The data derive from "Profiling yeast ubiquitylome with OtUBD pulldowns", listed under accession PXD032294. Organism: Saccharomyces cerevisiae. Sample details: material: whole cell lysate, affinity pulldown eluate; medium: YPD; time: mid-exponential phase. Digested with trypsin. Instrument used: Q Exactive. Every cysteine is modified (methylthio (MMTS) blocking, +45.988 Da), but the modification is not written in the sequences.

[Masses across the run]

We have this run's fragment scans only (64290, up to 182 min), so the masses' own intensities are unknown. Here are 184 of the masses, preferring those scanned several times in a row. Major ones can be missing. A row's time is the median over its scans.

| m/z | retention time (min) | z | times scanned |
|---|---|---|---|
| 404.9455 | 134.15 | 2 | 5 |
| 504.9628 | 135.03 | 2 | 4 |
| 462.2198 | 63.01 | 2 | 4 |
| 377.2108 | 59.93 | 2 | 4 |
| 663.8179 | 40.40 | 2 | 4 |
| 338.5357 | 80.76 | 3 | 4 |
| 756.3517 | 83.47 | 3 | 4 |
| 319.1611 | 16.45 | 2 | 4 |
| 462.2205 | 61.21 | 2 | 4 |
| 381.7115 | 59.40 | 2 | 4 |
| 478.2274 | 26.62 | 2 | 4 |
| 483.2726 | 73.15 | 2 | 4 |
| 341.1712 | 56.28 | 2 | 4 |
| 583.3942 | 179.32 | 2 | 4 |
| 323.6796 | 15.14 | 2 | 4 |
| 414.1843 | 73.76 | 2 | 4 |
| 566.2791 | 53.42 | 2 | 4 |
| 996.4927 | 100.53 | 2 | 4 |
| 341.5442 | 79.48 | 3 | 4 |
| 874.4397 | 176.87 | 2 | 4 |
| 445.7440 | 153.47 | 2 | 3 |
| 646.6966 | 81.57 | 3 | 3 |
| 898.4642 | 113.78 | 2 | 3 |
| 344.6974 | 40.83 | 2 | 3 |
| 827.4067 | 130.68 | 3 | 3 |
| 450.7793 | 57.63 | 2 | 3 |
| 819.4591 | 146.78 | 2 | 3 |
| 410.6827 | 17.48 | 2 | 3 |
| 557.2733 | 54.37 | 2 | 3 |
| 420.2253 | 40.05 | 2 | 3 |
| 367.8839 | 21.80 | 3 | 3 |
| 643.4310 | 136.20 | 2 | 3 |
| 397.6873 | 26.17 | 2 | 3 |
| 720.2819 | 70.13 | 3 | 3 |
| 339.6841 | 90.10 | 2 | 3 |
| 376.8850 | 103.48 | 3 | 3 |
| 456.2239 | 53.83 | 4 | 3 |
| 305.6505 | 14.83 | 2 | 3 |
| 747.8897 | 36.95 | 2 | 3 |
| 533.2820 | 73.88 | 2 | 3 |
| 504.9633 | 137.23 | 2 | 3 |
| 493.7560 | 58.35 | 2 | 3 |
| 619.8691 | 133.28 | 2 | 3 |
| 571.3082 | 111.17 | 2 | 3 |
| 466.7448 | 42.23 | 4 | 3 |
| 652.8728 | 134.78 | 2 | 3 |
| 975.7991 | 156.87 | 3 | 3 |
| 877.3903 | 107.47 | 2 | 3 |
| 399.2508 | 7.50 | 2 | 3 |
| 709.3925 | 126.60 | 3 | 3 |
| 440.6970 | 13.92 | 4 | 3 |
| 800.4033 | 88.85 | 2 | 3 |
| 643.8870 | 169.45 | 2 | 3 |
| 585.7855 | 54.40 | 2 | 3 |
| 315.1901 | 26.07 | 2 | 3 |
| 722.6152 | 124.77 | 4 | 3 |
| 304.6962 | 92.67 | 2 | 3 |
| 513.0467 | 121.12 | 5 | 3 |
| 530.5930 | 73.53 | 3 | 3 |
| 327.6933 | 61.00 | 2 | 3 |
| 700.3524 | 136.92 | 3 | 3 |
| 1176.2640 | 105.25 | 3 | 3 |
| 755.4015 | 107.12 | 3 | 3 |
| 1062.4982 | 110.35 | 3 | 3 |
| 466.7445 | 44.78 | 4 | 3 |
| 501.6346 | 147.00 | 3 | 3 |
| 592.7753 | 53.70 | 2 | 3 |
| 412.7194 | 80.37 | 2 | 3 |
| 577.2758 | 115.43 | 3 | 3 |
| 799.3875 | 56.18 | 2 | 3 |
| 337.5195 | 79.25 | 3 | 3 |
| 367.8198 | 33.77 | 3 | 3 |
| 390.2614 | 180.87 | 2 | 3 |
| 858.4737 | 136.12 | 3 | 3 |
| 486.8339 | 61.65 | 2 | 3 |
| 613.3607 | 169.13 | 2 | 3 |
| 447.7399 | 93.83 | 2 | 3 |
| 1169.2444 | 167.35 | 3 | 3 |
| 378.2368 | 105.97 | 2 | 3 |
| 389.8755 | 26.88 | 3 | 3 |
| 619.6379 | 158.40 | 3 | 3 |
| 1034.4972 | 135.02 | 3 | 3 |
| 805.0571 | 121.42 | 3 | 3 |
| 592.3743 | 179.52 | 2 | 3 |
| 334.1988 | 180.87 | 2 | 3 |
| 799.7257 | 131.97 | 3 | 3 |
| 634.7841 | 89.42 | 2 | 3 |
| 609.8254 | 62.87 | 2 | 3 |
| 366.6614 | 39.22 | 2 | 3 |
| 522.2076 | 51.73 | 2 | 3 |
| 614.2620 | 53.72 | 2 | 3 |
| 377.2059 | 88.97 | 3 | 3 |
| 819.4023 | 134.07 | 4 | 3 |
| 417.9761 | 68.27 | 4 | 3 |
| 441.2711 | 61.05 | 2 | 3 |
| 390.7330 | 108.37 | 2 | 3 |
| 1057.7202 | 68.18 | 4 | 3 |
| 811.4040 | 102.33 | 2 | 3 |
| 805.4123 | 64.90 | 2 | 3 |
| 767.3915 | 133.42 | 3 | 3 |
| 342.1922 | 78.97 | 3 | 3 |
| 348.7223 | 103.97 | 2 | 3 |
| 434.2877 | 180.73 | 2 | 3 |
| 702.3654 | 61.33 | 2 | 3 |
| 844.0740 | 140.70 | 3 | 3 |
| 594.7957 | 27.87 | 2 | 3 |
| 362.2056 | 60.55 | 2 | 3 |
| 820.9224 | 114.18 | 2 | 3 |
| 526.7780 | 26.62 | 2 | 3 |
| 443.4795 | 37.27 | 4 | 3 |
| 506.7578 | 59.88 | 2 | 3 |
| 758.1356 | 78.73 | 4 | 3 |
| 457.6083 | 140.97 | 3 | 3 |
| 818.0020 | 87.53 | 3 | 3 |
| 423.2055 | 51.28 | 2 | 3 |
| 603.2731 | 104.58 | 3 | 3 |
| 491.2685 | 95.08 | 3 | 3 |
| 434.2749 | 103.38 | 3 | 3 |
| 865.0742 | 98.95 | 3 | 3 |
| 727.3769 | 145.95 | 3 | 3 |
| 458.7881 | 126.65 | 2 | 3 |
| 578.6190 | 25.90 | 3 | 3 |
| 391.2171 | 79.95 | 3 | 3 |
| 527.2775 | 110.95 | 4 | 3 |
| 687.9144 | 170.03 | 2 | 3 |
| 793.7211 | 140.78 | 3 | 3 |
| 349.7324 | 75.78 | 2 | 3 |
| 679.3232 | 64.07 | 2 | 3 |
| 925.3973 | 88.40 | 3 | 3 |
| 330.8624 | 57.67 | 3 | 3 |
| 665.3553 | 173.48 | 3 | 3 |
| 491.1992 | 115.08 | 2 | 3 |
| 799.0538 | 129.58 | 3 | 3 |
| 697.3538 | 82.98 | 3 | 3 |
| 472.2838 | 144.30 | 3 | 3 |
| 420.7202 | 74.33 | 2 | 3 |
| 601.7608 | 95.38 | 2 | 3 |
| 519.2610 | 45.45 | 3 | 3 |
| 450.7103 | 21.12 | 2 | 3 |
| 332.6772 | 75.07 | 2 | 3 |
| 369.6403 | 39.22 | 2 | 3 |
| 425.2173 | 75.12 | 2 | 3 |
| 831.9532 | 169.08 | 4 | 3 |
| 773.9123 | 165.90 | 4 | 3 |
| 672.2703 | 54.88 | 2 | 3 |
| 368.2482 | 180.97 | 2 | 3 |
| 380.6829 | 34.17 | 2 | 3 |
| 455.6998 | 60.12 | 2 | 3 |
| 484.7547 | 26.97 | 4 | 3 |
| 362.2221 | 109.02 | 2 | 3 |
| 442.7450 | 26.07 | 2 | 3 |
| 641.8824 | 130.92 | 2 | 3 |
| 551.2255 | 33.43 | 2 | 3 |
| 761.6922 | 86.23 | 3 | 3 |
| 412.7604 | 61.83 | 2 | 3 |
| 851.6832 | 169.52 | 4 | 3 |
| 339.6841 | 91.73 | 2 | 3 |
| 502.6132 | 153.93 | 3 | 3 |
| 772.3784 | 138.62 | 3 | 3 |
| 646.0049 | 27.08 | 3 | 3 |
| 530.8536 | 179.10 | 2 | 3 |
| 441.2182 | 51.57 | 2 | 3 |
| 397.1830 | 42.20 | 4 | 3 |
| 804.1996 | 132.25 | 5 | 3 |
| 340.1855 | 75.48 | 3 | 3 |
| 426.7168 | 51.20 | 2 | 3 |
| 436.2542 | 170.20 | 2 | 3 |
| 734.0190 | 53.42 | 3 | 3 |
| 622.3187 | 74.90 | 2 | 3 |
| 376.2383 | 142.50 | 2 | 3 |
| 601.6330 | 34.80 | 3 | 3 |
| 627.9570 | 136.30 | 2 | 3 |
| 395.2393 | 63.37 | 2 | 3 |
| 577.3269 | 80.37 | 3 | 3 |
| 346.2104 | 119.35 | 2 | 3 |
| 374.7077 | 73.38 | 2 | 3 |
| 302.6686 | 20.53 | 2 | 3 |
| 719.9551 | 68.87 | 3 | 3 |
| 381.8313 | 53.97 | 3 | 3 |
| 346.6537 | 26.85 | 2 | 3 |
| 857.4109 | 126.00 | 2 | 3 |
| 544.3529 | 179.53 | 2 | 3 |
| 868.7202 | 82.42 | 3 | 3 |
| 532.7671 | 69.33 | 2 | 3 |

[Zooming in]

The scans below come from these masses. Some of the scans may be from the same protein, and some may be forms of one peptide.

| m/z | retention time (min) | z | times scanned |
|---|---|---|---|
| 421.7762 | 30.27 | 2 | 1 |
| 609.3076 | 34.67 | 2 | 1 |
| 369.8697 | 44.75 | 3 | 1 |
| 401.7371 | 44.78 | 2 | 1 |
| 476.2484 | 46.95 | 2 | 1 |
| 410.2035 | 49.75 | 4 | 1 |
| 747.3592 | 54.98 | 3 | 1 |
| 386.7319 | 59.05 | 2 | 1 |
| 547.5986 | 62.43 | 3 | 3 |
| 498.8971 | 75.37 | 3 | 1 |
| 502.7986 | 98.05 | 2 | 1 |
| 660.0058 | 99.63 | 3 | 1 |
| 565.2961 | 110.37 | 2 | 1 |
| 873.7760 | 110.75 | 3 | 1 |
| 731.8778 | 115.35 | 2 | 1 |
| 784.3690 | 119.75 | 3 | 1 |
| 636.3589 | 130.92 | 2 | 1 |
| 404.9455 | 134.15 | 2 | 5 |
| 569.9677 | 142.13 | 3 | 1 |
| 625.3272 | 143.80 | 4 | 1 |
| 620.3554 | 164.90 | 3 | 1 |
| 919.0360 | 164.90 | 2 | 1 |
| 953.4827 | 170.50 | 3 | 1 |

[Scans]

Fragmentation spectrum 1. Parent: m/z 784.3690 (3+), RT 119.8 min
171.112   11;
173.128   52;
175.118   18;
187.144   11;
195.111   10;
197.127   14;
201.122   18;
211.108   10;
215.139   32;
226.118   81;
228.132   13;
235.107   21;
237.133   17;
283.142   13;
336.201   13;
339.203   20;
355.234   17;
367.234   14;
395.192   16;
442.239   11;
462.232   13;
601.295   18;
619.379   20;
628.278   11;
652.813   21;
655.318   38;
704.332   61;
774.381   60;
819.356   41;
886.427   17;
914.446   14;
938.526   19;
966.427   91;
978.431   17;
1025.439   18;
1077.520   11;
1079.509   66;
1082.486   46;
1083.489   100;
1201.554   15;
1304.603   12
Assigned peaks:
y3 +WEK 462.232
y6 +PTN 774.381
y8 +GM(+15.99) 978.431
b2 +VH 237.133
b3 +V 336.201
b6 +GFD 655.318
ID: VHVGFDPETGSFVGM(+15.99)PTNWEK isolated at M+1 (90%)
From: Serine/threonine-protein kinase CLA4 (CLA4, P48562)

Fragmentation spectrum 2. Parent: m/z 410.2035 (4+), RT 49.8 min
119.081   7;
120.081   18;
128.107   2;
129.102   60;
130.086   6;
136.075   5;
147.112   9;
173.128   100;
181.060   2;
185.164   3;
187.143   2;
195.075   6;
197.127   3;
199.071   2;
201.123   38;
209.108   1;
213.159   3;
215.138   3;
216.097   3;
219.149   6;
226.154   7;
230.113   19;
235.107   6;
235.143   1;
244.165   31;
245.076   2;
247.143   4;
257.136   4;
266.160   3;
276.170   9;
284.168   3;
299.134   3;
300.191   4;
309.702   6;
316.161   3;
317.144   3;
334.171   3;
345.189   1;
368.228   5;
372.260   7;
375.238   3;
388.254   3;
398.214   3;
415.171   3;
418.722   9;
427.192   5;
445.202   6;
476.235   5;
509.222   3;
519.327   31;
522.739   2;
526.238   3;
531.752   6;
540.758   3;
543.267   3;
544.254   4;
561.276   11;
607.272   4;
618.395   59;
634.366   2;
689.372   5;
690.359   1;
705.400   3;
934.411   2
Assigned peaks:
y1 +K 147.112
y2 +H 284.168
y3 +N 398.214
y4 +Y 561.276
y5 +K 689.372
y5²⁺ 345.189
y6²⁺ +F 418.722
y7²⁺ +D 476.235
y8²⁺ +E 540.758
b2 +TQ 230.113
b3 +S 317.144
b4 +Q 445.202
y1-H2O 129.102
y1-NH3 130.086
y2-H2O 266.160
y4-H2O 543.267
y4-NH3 544.254
y8-H2O²⁺ 531.752
b3-H2O 299.134
b4-H2O 427.192
int(YNH) 415.171
imm F 120.081
imm Y 136.075
ID: TQSQIEDFKYNHK (99%)
From: External NADH-ubiquinone oxidoreductase 1, mitochondrial (NDE1, P40215)

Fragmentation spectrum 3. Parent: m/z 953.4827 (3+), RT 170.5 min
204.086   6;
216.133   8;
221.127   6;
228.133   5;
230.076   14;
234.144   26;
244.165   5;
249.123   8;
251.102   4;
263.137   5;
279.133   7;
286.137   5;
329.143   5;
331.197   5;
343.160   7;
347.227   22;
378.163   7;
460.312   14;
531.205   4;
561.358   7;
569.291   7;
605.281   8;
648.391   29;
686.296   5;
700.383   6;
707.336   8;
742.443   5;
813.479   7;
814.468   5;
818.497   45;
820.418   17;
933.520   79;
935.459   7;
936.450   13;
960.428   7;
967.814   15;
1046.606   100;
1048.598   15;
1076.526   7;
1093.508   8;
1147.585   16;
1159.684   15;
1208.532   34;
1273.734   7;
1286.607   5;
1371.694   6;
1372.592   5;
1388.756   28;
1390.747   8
Assigned peaks:
y2 +SK 234.144
y3 +L 347.227
y4 +I 460.312
y5 +T 561.358
y6 +S 648.391
y8 +GL 818.497
y9 +D 933.520
y10 +I 1046.606
y11 +L 1159.684
y12 +N 1273.734
y13 +D 1388.756
b2 +FT 249.123
b6 707.336
b7 +L 820.418
b10 +DSA 1093.508
b11 +D 1208.532
y2-H2O 216.133
a2 221.127
int(NL) 228.133
int(DN) 230.076
int(YV) 263.137
int(IDG) 286.137
int(VDN) 329.143
int(DNL) 343.160
int(DYV) 378.163
ID: FTSKDQLDSADYVDNLIDGLSTILSK (99%)
From: Eukaryotic translation initiation factor 3 subunit C (NIP1, P32497)

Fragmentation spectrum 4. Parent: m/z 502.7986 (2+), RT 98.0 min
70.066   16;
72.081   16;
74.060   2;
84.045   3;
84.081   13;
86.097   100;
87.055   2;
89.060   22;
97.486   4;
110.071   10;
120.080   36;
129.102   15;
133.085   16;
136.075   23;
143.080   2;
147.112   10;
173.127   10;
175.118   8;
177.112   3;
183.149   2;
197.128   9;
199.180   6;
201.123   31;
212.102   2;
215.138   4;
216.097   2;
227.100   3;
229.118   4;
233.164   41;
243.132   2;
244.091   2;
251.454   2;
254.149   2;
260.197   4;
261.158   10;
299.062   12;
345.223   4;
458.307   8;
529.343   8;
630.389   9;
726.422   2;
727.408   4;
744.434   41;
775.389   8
Assigned peaks:
y1 +R 175.118
y3 +LG 345.223
y4 +L 458.307
y5 +A 529.343
y6 +T 630.389
y7 +N 744.434
b2 +FI 261.158
y7-H2O 726.422
y7-NH3 727.408
a2 233.164
int(NT) 216.097
imm T 74.060
imm L/I 86.097
imm N 87.055
imm F 120.080
ID: FINTALLGR (99%)
From: Protein farnesyltransferase subunit beta (RAM1, P22007)

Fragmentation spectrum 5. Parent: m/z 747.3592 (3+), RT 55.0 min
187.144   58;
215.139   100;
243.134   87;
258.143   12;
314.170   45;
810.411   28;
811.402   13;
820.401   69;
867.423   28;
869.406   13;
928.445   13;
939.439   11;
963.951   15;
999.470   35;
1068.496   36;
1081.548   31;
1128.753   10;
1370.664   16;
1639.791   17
Assigned peaks:
y7 810.411
y8 +E 939.439
y9 +E 1068.496
y12 +SSK 1370.664
y15 +PTA 1639.791
y15²⁺ 820.401
y17²⁺ +SE 928.445
y18²⁺ +A 963.951
y19²⁺ +A 999.470
b2 +IE 243.134
b3 +A 314.170
y15-H2O²⁺ 811.402
a2 215.139
int(KE) 258.143
ID: IEAASEPTASSKEEGSNITYR (90%)
From: Vacuolar protein sorting-associated protein 41 (VPS41, P38959)

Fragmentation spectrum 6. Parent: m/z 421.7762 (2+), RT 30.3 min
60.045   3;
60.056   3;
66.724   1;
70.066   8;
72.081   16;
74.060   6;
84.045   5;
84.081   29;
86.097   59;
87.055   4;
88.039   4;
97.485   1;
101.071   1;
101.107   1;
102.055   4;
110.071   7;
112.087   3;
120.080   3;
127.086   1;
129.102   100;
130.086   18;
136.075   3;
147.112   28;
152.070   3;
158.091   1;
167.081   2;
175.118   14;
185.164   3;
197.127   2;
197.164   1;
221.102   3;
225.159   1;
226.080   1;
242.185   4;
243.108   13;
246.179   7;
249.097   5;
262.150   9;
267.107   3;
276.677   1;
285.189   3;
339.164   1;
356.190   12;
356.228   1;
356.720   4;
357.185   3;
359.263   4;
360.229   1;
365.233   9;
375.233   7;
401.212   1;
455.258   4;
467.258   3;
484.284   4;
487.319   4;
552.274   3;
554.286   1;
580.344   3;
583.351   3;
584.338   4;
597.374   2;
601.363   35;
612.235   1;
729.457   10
Assigned peaks:
y1 +K 147.112
y2 +V 246.179
y3 +I 359.263
y4 +Q 487.319
y5 +N 601.363
y6 +K 729.457
y6²⁺ 365.233
b2 +LK 242.185
b3 +N 356.228
b4 +Q 484.284
b5 +I 597.374
y1-H2O 129.102
y1-NH3 130.086
y5-NH3 584.338
y6-NH3²⁺ 356.720
b2-NH3 225.159
b4-NH3 467.258
b5-NH3 580.344
int(NQ) 243.108
int(NQI) 356.190
int(NQIV) 455.258
imm V 72.081
imm Q-NH3 84.045
imm K-NH3 84.081
imm L/I 86.097
imm N 87.055
imm Q 101.071
imm K 101.107
ID: LKNQIVK (99%)
From: External NADH-ubiquinone oxidoreductase 1, mitochondrial (NDE1, P40215)

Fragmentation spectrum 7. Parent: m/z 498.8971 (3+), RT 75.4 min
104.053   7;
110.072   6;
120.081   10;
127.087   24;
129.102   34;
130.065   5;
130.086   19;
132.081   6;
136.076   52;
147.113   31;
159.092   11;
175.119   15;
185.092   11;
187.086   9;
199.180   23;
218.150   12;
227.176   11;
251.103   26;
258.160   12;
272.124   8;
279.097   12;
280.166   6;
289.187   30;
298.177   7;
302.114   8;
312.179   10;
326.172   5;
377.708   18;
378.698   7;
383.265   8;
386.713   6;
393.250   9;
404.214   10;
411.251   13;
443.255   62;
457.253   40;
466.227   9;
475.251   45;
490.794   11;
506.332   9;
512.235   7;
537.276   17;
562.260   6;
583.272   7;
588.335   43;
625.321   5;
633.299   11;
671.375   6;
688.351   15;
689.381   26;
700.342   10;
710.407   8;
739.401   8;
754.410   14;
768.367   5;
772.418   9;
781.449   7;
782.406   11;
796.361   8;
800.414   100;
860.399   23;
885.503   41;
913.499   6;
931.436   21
Assigned peaks:
y1 +R 175.119
y2 +H 312.179
y3 +V 411.251
y5 +NY 688.351
y7 +GD 860.399
y8 +A 931.436
y8²⁺ 466.227
a2 258.160
imm H 110.072
imm Y 136.076
imm W 159.092
ID: VWDYAGDNYVHR (99%)
From: RING finger protein ETP1 (ETP1, P38748)

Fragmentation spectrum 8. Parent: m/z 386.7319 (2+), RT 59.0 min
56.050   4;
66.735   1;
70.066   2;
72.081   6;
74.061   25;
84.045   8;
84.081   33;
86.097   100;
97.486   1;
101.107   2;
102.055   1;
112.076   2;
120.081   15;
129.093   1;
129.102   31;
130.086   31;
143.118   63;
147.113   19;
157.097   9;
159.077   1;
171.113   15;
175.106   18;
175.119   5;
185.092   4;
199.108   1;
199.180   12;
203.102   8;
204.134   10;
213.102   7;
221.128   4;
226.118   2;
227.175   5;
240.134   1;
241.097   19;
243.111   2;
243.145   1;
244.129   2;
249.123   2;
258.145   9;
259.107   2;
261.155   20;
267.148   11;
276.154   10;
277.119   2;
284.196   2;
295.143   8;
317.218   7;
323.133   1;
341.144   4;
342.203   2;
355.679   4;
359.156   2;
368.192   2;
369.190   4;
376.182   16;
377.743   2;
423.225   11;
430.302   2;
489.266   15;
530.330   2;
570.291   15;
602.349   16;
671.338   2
Assigned peaks:
y1 +K 147.113
y2 +N 261.155
y3 +D 376.182
y4 +I 489.266
y5 +L 602.349
b2 +GL 171.113
b3 +L 284.196
y1-H2O 129.102
y1-NH3 130.086
y2-H2O 243.145
y2-NH3 244.129
y3-NH3 359.156
a2 143.118
int(LL-CO) 199.180
int(LL) 227.175
int(LID) 342.203
imm K-NH3 84.081
imm L/I 86.097
imm K 101.107
ID: GLLIDNK (98%)
From: External NADH-ubiquinone oxidoreductase 1, mitochondrial (NDE1, P40215)

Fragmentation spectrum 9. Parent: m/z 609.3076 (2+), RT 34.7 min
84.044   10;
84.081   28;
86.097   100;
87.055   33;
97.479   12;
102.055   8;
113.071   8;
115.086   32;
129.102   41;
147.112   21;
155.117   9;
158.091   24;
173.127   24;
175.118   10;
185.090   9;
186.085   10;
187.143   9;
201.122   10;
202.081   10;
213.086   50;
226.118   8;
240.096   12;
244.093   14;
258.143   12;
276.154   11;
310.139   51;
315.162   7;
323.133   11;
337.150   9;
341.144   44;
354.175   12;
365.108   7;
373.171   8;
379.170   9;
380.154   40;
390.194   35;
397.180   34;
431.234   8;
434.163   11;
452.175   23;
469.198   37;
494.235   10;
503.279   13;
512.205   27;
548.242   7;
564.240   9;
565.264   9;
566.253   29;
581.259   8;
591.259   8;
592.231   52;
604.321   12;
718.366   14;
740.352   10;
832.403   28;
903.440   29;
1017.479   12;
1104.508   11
Assigned peaks:
y1 +K 147.112
y2 +E 276.154
y3 +N 390.194
y4 +L 503.279
y5 +T 604.321
y6 +N 718.366
y7 +N 832.403
y8 +A 903.440
y9 +N 1017.479
y10 +S 1104.508
b2 +LS 201.122
b3 +N 315.162
y1-H2O 129.102
y2-H2O 258.143
y3-NH3 373.171
a2 173.127
imm E-H2O 84.044
imm K-NH3 84.081
imm L/I 86.097
imm N 87.055
imm E 102.055
ID: LSNANNTLNEK (99%)
From: RING finger protein ETP1 (ETP1, P38748)

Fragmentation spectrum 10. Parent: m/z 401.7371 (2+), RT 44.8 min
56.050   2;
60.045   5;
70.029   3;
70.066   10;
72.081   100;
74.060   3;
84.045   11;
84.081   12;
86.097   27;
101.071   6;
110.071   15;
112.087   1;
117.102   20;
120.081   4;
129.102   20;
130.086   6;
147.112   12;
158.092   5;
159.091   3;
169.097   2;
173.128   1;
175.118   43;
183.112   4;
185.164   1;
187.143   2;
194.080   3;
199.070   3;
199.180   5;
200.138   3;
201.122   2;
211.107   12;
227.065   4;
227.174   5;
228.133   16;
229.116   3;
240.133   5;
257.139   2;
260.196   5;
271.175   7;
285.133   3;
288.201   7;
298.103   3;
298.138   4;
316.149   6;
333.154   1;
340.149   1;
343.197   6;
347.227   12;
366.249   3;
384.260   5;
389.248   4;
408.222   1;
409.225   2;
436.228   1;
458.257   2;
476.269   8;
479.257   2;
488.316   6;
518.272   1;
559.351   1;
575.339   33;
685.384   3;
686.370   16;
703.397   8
Assigned peaks:
y1 +K 147.112
y2 +L 260.196
y3 +S 347.227
y4 +E 476.269
y5 +V 575.339
y6 +Q 703.397
b2 +VQ 228.133
y1-H2O 129.102
y1-NH3 130.086
y4-H2O 458.257
y6-H2O 685.384
y6-NH3 686.370
y6-H2O²⁺ 343.197
b2-NH3 211.107
a2 200.138
int(SL-CO) 173.128
int(SL-H2O) 183.112
int(SL) 201.122
int(VE) 229.116
int(VES-H2O) 298.138
int(VES) 316.149
imm S 60.045
imm V 72.081
imm E-H2O 84.045
imm K-NH3 84.081
imm L/I 86.097
imm Q 101.071
ID: VQVESLK (99%)
From: Eukaryotic translation initiation factor 3 subunit C (NIP1, P32497)

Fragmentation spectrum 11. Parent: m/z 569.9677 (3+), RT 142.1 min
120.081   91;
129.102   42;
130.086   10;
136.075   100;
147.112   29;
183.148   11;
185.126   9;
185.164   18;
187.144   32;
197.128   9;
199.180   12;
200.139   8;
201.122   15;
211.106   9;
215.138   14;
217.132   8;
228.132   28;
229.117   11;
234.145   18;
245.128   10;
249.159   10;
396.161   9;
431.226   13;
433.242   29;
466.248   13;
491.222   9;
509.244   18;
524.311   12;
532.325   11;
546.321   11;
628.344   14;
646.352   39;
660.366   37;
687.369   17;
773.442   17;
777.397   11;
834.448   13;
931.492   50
Assigned peaks:
y1 +K 147.112
y4 +TYL 524.311
y5 +Y 687.369
y6 +F 834.448
y7 +P 931.492
y7²⁺ 466.248
b6 646.352
b7 +M 777.397
y1-H2O 129.102
y1-NH3 130.086
b6-H2O 628.344
int(PF-CO) 217.132
int(PF) 245.128
int(PIGY) 431.226
imm F 120.081
imm Y 136.075
ID: KSPIGYMPFYTYLK (90%)
From: Vacuolar protein sorting-associated protein 16 (VPS16, Q03308)

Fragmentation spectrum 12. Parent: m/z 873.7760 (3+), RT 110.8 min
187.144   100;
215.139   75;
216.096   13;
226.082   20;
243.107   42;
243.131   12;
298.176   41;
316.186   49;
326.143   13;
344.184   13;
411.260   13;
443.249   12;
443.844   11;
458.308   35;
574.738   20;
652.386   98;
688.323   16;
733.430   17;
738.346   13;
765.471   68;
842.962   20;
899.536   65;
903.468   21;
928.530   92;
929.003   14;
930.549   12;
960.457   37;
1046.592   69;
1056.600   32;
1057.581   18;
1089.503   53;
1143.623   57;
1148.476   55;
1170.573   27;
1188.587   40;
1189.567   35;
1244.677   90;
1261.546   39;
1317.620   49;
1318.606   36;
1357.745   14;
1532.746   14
Assigned peaks:
y4 458.308
y6 +GH 652.386
y7 +L 765.471
y8 +Y 928.530
y9 +Q 1056.600
y10 +S 1143.623
y11 +T 1244.677
y12 +I 1357.745
y21²⁺ 1188.587
b2 +NQ 243.107
b6 688.323
b10 1148.476
b10²⁺ 574.738
b11 +L 1261.546
b13²⁺ +IT 738.346
b2-NH3 226.082
b3-H2O 326.143
int(IT-CO) 187.144
int(IT) 215.139
int(SQ) 216.096
int(DLIT) 443.249
ID: NQTSKEEESDLITSQYLGHGIIR isolated at M+1 (99%)
From: RING finger protein ETP1 (ETP1, P38748)

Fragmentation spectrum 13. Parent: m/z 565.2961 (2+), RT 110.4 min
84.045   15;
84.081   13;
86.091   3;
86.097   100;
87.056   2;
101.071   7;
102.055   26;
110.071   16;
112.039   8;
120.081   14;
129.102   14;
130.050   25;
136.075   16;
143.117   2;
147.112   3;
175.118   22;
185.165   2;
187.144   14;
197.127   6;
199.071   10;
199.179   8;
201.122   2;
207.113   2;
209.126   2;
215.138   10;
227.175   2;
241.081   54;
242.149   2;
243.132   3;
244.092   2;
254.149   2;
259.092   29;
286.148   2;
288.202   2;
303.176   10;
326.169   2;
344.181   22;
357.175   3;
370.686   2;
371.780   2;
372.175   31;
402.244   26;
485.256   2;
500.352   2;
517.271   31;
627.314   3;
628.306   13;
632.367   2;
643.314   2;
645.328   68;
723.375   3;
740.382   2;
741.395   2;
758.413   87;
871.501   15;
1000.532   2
Assigned peaks:
y1 +R 175.118
y2 +Q 303.176
y3 +V 402.244
y4 +D 517.271
y5 +Q 645.328
y6 +L 758.413
y7 +I 871.501
y8 +E 1000.532
b1 +(+42.01)-S 130.050
b2 +E 259.092
b3 +I 372.175
b4 +L 485.256
y2-NH3 286.148
y5-H2O 627.314
y5-NH3 628.306
b2-H2O 241.081
a1 102.055
a3 344.181
int(IL-CO) 199.179
int(EI-CO) 215.138
int(IL) 227.175
int(LQ) 242.149
int(EI) 243.132
int(QD) 244.092
int(LQD) 357.175
imm E-H2O 84.045
imm L/I 86.097
imm Q 101.071
ID: (+42.01)-SEILQDVQR (99%)
From: Signal peptidase complex subunit 1 (SPC1, P46965)

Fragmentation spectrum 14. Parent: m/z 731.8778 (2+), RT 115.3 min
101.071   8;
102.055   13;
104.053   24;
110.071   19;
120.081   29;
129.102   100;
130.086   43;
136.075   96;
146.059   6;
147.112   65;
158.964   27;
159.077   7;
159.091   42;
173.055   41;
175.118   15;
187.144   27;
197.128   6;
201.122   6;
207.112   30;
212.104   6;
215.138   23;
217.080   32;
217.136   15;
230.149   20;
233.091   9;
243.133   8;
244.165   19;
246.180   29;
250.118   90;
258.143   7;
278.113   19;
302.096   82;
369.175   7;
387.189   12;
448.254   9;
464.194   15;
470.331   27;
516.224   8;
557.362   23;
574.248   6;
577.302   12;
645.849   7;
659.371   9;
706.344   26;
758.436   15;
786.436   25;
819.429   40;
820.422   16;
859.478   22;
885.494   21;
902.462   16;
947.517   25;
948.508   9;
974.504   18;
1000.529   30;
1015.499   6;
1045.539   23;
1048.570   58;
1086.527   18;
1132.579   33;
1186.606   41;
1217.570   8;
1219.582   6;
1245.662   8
Assigned peaks:
y1 +K 147.112
y2 +V 246.180
y4 +AM 448.254
y5 +E 577.302
y6 +E 706.344
y7 +L 819.429
y8 +K 947.517
y9 +T 1048.570
y11²⁺ +EI 645.849
b2 +GD 173.055
b3 +E 302.096
b5 +IT 516.224
b9 1015.499
b10 +A 1086.527
b11 +M 1217.570
y1-H2O 129.102
y1-NH3 130.086
imm E 102.055
imm M 104.053
ID: GDEITKLEEAMVK (99%)
From: Eukaryotic translation initiation factor 3 subunit C (NIP1, P32497)

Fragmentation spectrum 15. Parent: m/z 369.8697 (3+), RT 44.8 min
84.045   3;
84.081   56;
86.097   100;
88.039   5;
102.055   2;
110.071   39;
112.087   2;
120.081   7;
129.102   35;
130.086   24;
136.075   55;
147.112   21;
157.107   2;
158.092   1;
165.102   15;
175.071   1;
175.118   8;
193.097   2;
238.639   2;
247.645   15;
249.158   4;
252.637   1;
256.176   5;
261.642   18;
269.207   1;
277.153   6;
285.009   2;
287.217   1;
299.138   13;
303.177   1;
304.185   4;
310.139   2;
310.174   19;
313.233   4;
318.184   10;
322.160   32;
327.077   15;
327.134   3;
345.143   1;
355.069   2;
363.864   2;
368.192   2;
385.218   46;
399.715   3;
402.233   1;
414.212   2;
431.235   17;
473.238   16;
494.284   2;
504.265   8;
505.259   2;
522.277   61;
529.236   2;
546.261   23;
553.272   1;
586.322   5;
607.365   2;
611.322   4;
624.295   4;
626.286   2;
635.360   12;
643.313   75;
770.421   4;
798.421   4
Assigned peaks:
y1 +K 147.112
y2 +Y 310.174
y3 +Y 473.238
y4 +I 586.322
b3 +RLD 385.218
b4 +H 522.277
b4²⁺ 261.642
b5 +I 635.360
b5²⁺ 318.184
b6 +Y 798.421
b6²⁺ 399.715
y1-H2O 129.102
y1-NH3 130.086
b3-NH3 368.192
b4-H2O 504.265
b4-H2O²⁺ 252.637
a4 494.284
a5 607.365
prec-H2O³⁺ 363.864
int(IY-CO) 249.158
int(IY) 277.153
int(YY-CO) 299.138
int(YY) 327.134
int(HIY) 414.212
int(DHIY) 529.236
imm K-NH3 84.081
imm L/I 86.097
imm D 88.039
imm H 110.071
imm R-NH3 112.087
imm Y 136.075
ID: RLDHIYYK (99%)
From: Eukaryotic translation initiation factor 3 subunit C (NIP1, P32497)

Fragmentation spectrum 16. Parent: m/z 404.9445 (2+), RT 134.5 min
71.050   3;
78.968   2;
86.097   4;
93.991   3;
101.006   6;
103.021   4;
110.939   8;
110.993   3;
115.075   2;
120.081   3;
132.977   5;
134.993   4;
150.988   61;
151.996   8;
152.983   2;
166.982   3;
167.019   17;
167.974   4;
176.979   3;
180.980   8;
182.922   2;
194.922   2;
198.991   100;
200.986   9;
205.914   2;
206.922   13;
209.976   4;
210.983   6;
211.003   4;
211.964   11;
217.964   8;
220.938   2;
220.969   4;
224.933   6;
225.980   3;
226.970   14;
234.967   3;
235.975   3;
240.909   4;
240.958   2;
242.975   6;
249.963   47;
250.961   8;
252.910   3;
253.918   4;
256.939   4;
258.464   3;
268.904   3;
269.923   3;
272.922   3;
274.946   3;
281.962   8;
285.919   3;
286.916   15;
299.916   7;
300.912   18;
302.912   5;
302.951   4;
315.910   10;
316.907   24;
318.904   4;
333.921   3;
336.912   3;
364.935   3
Assigned peaks: -
ID: no confident match

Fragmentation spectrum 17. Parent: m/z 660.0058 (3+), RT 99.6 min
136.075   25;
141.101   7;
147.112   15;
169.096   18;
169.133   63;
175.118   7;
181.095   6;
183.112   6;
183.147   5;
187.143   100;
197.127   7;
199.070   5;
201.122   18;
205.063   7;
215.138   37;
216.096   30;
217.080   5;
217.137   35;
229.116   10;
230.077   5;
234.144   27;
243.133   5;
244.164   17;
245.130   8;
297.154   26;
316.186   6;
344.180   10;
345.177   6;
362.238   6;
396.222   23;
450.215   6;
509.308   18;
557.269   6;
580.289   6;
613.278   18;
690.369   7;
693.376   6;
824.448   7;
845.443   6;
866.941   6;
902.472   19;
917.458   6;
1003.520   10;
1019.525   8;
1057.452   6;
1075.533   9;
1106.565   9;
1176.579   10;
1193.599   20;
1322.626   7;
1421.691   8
Assigned peaks:
y1 +K 147.112
y2 +S 234.144
y6 580.289
y7 +L 693.376
y9 +SH 917.458
y11 +SA 1075.533
y12 +T 1176.579
y17²⁺ 866.941
b2 +LM 245.130
a2 217.137
ID: LMSQLDLTSASHLGTSTSK isolated at M+1 (90%)
From: Serine/threonine-protein kinase CLA4 (CLA4, P48562)

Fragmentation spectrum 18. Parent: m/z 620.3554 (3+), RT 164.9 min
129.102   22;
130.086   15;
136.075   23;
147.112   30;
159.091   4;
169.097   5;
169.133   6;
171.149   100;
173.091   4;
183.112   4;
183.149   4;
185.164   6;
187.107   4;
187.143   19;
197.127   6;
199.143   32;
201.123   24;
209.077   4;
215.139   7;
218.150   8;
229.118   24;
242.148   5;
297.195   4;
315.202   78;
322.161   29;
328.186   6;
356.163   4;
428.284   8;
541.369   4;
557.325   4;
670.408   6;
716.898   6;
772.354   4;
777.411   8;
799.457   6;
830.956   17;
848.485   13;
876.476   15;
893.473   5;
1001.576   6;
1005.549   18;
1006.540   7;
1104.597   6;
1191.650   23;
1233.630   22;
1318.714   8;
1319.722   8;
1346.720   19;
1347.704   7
Assigned peaks: -
ID: no peptide assigned

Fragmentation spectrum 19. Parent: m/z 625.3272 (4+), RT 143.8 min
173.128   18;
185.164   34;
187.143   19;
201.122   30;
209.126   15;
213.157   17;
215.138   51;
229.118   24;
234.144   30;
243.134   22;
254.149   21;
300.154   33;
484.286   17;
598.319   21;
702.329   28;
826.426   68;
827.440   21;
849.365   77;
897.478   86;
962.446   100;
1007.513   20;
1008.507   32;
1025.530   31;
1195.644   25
Assigned peaks:
y2 +SK 234.144
y4 +HL 484.286
y8 897.478
y9 +Q 1025.530
y11 +GL 1195.644
y11²⁺ 598.319
b6 702.329
b7 +M(+15.99) 849.365
b8 +L 962.446
y9-H2O 1007.513
y9-NH3 1008.507
int(LS-CO) 173.128
int(LV-CO) 185.164
int(LS) 201.122
int(LV) 213.157
int(LE-CO) 215.138
int(LD) 229.118
int(LE) 243.134
int(IEG) 300.154
ID: SKLEEDM(+15.99)LVIEGLQANLDHLSK (90%)
From: RING finger protein ETP1 (ETP1, P38748)

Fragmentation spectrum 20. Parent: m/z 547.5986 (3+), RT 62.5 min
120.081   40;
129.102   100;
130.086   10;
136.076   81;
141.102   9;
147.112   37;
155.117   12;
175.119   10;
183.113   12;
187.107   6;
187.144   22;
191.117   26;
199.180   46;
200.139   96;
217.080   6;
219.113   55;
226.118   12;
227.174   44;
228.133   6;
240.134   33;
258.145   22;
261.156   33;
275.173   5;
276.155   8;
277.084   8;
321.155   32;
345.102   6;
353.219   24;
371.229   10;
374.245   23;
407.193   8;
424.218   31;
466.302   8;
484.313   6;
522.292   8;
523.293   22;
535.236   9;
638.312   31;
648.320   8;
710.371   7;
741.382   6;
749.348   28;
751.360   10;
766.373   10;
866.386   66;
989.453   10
Assigned peaks:
y1 +K 147.112
y2 +N 261.156
y3 +Y 424.218
y4 +V 523.293
y5 +D 638.312
y6 +Q 766.373
b2 +EK 258.145
b3 +L 371.229
b4 +L 484.313
y1-H2O 129.102
y1-NH3 130.086
y3-NH3 407.193
y6-NH3 749.348
b2-H2O 240.134
b3-H2O 353.219
b4-H2O 466.302
b6-H2O 710.371
imm Y 136.076
ID: EKLLDEM(+15.99)QDVYNK (99%)
From: Eukaryotic translation initiation factor 3 subunit C (NIP1, P32497)

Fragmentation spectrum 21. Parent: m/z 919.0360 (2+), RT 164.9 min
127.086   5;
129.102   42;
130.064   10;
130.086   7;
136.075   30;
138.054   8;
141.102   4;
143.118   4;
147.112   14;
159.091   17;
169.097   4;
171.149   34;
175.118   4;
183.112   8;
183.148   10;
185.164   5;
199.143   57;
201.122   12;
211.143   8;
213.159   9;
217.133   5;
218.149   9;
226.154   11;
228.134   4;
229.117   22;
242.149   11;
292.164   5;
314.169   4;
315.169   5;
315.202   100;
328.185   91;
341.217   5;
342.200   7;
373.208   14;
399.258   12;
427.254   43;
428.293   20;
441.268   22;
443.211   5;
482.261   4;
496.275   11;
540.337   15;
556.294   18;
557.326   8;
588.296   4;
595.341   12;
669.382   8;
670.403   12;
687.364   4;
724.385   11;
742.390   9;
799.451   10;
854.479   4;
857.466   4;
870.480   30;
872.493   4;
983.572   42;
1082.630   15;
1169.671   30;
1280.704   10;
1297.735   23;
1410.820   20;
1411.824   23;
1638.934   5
Assigned peaks:
y1 +K 147.112
y2 +A 218.149
y3 +P 315.202
y5 +EI 557.326
y6 +L 670.403
y7 +E 799.451
y8 +A 870.480
y9 +I 983.572
y10 +V 1082.630
y11 +S 1169.671
y12 +Q 1297.735
y13 +L 1410.820
y15 +EV 1638.934
b2 +VV 199.143
b3 +E 328.185
b4 +V 427.254
b5 +L 540.337
y1-H2O 129.102
y1-NH3 130.086
y2-NH3 201.122
y12-NH3 1280.704
a2 171.149
a4 399.258
int(PA-CO) 141.102
int(PA) 169.097
int(IP-CO) 183.148
int(VL-CO) 185.164
int(IP) 211.143
int(VL) 213.159
int(VE) 229.117
int(LQ) 242.149
int(IAE) 314.169
int(VLQ) 341.217
int(EVL) 342.200
int(VEVL) 441.268
int(AELE) 443.211
y13 13C 1411.824
ID: VVEVLQSVIAELEIPAK (99%)
From: Eukaryotic translation initiation factor 3 subunit C (NIP1, P32497)

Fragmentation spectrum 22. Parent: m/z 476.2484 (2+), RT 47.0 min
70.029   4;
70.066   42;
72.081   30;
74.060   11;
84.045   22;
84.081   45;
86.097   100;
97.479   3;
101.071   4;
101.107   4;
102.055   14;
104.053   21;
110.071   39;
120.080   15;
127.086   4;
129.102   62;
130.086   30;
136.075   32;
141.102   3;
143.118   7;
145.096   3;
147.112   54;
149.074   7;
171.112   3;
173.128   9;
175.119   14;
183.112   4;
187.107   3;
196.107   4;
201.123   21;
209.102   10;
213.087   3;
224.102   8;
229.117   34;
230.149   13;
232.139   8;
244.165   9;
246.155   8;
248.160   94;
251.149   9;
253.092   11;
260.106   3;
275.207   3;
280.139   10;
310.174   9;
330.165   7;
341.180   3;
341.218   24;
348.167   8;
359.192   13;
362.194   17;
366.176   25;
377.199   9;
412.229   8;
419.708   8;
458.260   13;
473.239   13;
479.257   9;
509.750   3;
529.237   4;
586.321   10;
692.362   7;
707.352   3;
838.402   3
Compared with scan 15, this peptide measures about 156.11 Da lighter. Recurring here: that scan's y1, y2, y3 and y4. Shifted by that mass: that scan's b3 to 229.117 (b2 here), b4 to 366.176 (b3 here), b5 to 479.257 (b4 here).
Assigned peaks:
y1 +K 147.112
y2 +Y 310.174
y3 +Y 473.239
y4 +I 586.321
y5²⁺ +H 362.194
y6 +D 838.402
y6²⁺ 419.708
b2 +LD 229.117
b3 +H 366.176
b4 +I 479.257
y1-H2O 129.102
y1-NH3 130.086
b3-H2O 348.167
a2 201.123
int(DHIY) 529.237
imm K-NH3 84.081
imm L/I 86.097
imm K 101.107
imm H 110.071
imm Y 136.075
ID: LDHIYYK (99%)
From: Eukaryotic translation initiation factor 3 subunit C (NIP1, P32497)

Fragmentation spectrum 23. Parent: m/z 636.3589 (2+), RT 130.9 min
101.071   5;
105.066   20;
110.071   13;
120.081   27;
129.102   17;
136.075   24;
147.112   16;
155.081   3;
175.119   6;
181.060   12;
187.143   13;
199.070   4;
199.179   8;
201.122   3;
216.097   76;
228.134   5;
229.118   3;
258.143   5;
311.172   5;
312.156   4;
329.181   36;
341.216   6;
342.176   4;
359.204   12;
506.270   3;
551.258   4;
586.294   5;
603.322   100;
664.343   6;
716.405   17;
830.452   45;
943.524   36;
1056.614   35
Assigned peaks:
y1 +R 175.119
y3 +PS 359.204
y4 +F 506.270
y5 +P 603.322
y6 +I 716.405
y7 +N 830.452
y8 +L 943.524
y9 +L 1056.614
b2 +SQ 216.097
b3 +L 329.181
y3-NH3 342.176
y5-NH3 586.294
b2-NH3 199.070
b3-H2O 311.172
b3-NH3 312.156
int(LN) 228.134
int(LLN) 341.216
imm Q 101.071
imm F 120.081
ID: SQLLNIPFPSR (99%)
From: Vacuolar protein sorting-associated protein 41 (VPS41, P38959)

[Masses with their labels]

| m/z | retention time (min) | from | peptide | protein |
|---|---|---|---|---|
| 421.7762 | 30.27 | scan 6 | LKNQIVK | NDE1 |
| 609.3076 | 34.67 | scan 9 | LSNANNTLNEK | ETP1 |
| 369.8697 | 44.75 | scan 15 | RLDHIYYK | NIP1 |
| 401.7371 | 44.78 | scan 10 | VQVESLK | NIP1 |
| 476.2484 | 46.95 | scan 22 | LDHIYYK | NIP1 |
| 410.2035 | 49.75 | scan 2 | TQSQIEDFKYNHK | NDE1 |
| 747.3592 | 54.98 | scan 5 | IEAASEPTASSKEEGSNITYR | VPS41 |
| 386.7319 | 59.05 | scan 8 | GLLIDNK | NDE1 |
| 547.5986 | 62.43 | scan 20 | EKLLDEM(+15.99)QDVYNK | NIP1 |
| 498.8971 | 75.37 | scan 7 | VWDYAGDNYVHR | ETP1 |
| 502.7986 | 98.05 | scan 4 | FINTALLGR | RAM1 |
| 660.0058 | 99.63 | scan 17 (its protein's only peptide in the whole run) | LMSQLDLTSASHLGTSTSK isolated at M+1 | CLA4 (rests on one peptide) |
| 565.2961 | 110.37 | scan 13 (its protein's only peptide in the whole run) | (+42.01)-SEILQDVQR | SPC1 (rests on one peptide) |
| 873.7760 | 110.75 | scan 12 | NQTSKEEESDLITSQYLGHGIIR isolated at M+1 | ETP1 |
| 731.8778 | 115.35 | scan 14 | GDEITKLEEAMVK | NIP1 |
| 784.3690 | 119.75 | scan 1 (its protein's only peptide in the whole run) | VHVGFDPETGSFVGM(+15.99)PTNWEK isolated at M+1 | CLA4 (rests on one peptide) |
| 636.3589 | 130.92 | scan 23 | SQLLNIPFPSR | VPS41 |
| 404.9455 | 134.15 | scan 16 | unlabelled | - |
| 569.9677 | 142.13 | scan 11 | KSPIGYMPFYTYLK | VPS16 |
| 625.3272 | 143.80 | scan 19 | SKLEEDM(+15.99)LVIEGLQANLDHLSK | ETP1 |
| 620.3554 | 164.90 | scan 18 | unlabelled | - |
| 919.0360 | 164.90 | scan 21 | VVEVLQSVIAELEIPAK | NIP1 |
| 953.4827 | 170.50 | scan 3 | FTSKDQLDSADYVDNLIDGLSTILSK | NIP1 |

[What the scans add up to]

- Scans 1 and 17: 2 peptides of Serine/threonine-protein kinase CLA4 (CLA4, P48562). These scans cover residues 44-62 and 194-214 of its 842 residues.
- Scans 2, 6 and 8: 3 peptides of External NADH-ubiquinone oxidoreductase 1, mitochondrial (NDE1, P40215). These scans cover residues 404-410 and 475-494 of its 560 residues.
- Scans 3, 10, 14, 15, 20, 21 and 22: 7 peptides of Eukaryotic translation initiation factor 3 subunit C (NIP1, P32497). These scans cover residues 117-129, 436-443, 467-492, 717-723, 752-768 and 781-793 of its 812 residues.
- Scans 5 and 23: 2 peptides of Vacuolar protein sorting-associated protein 41 (VPS41, P38959). These scans cover residues 285-295 and 654-674 of its 992 residues.
- Scans 7, 9, 12 and 19: 4 peptides of RING finger protein ETP1 (ETP1, P38748). These scans cover residues 67-89, 93-103, 349-360 and 490-511 of its 585 residues.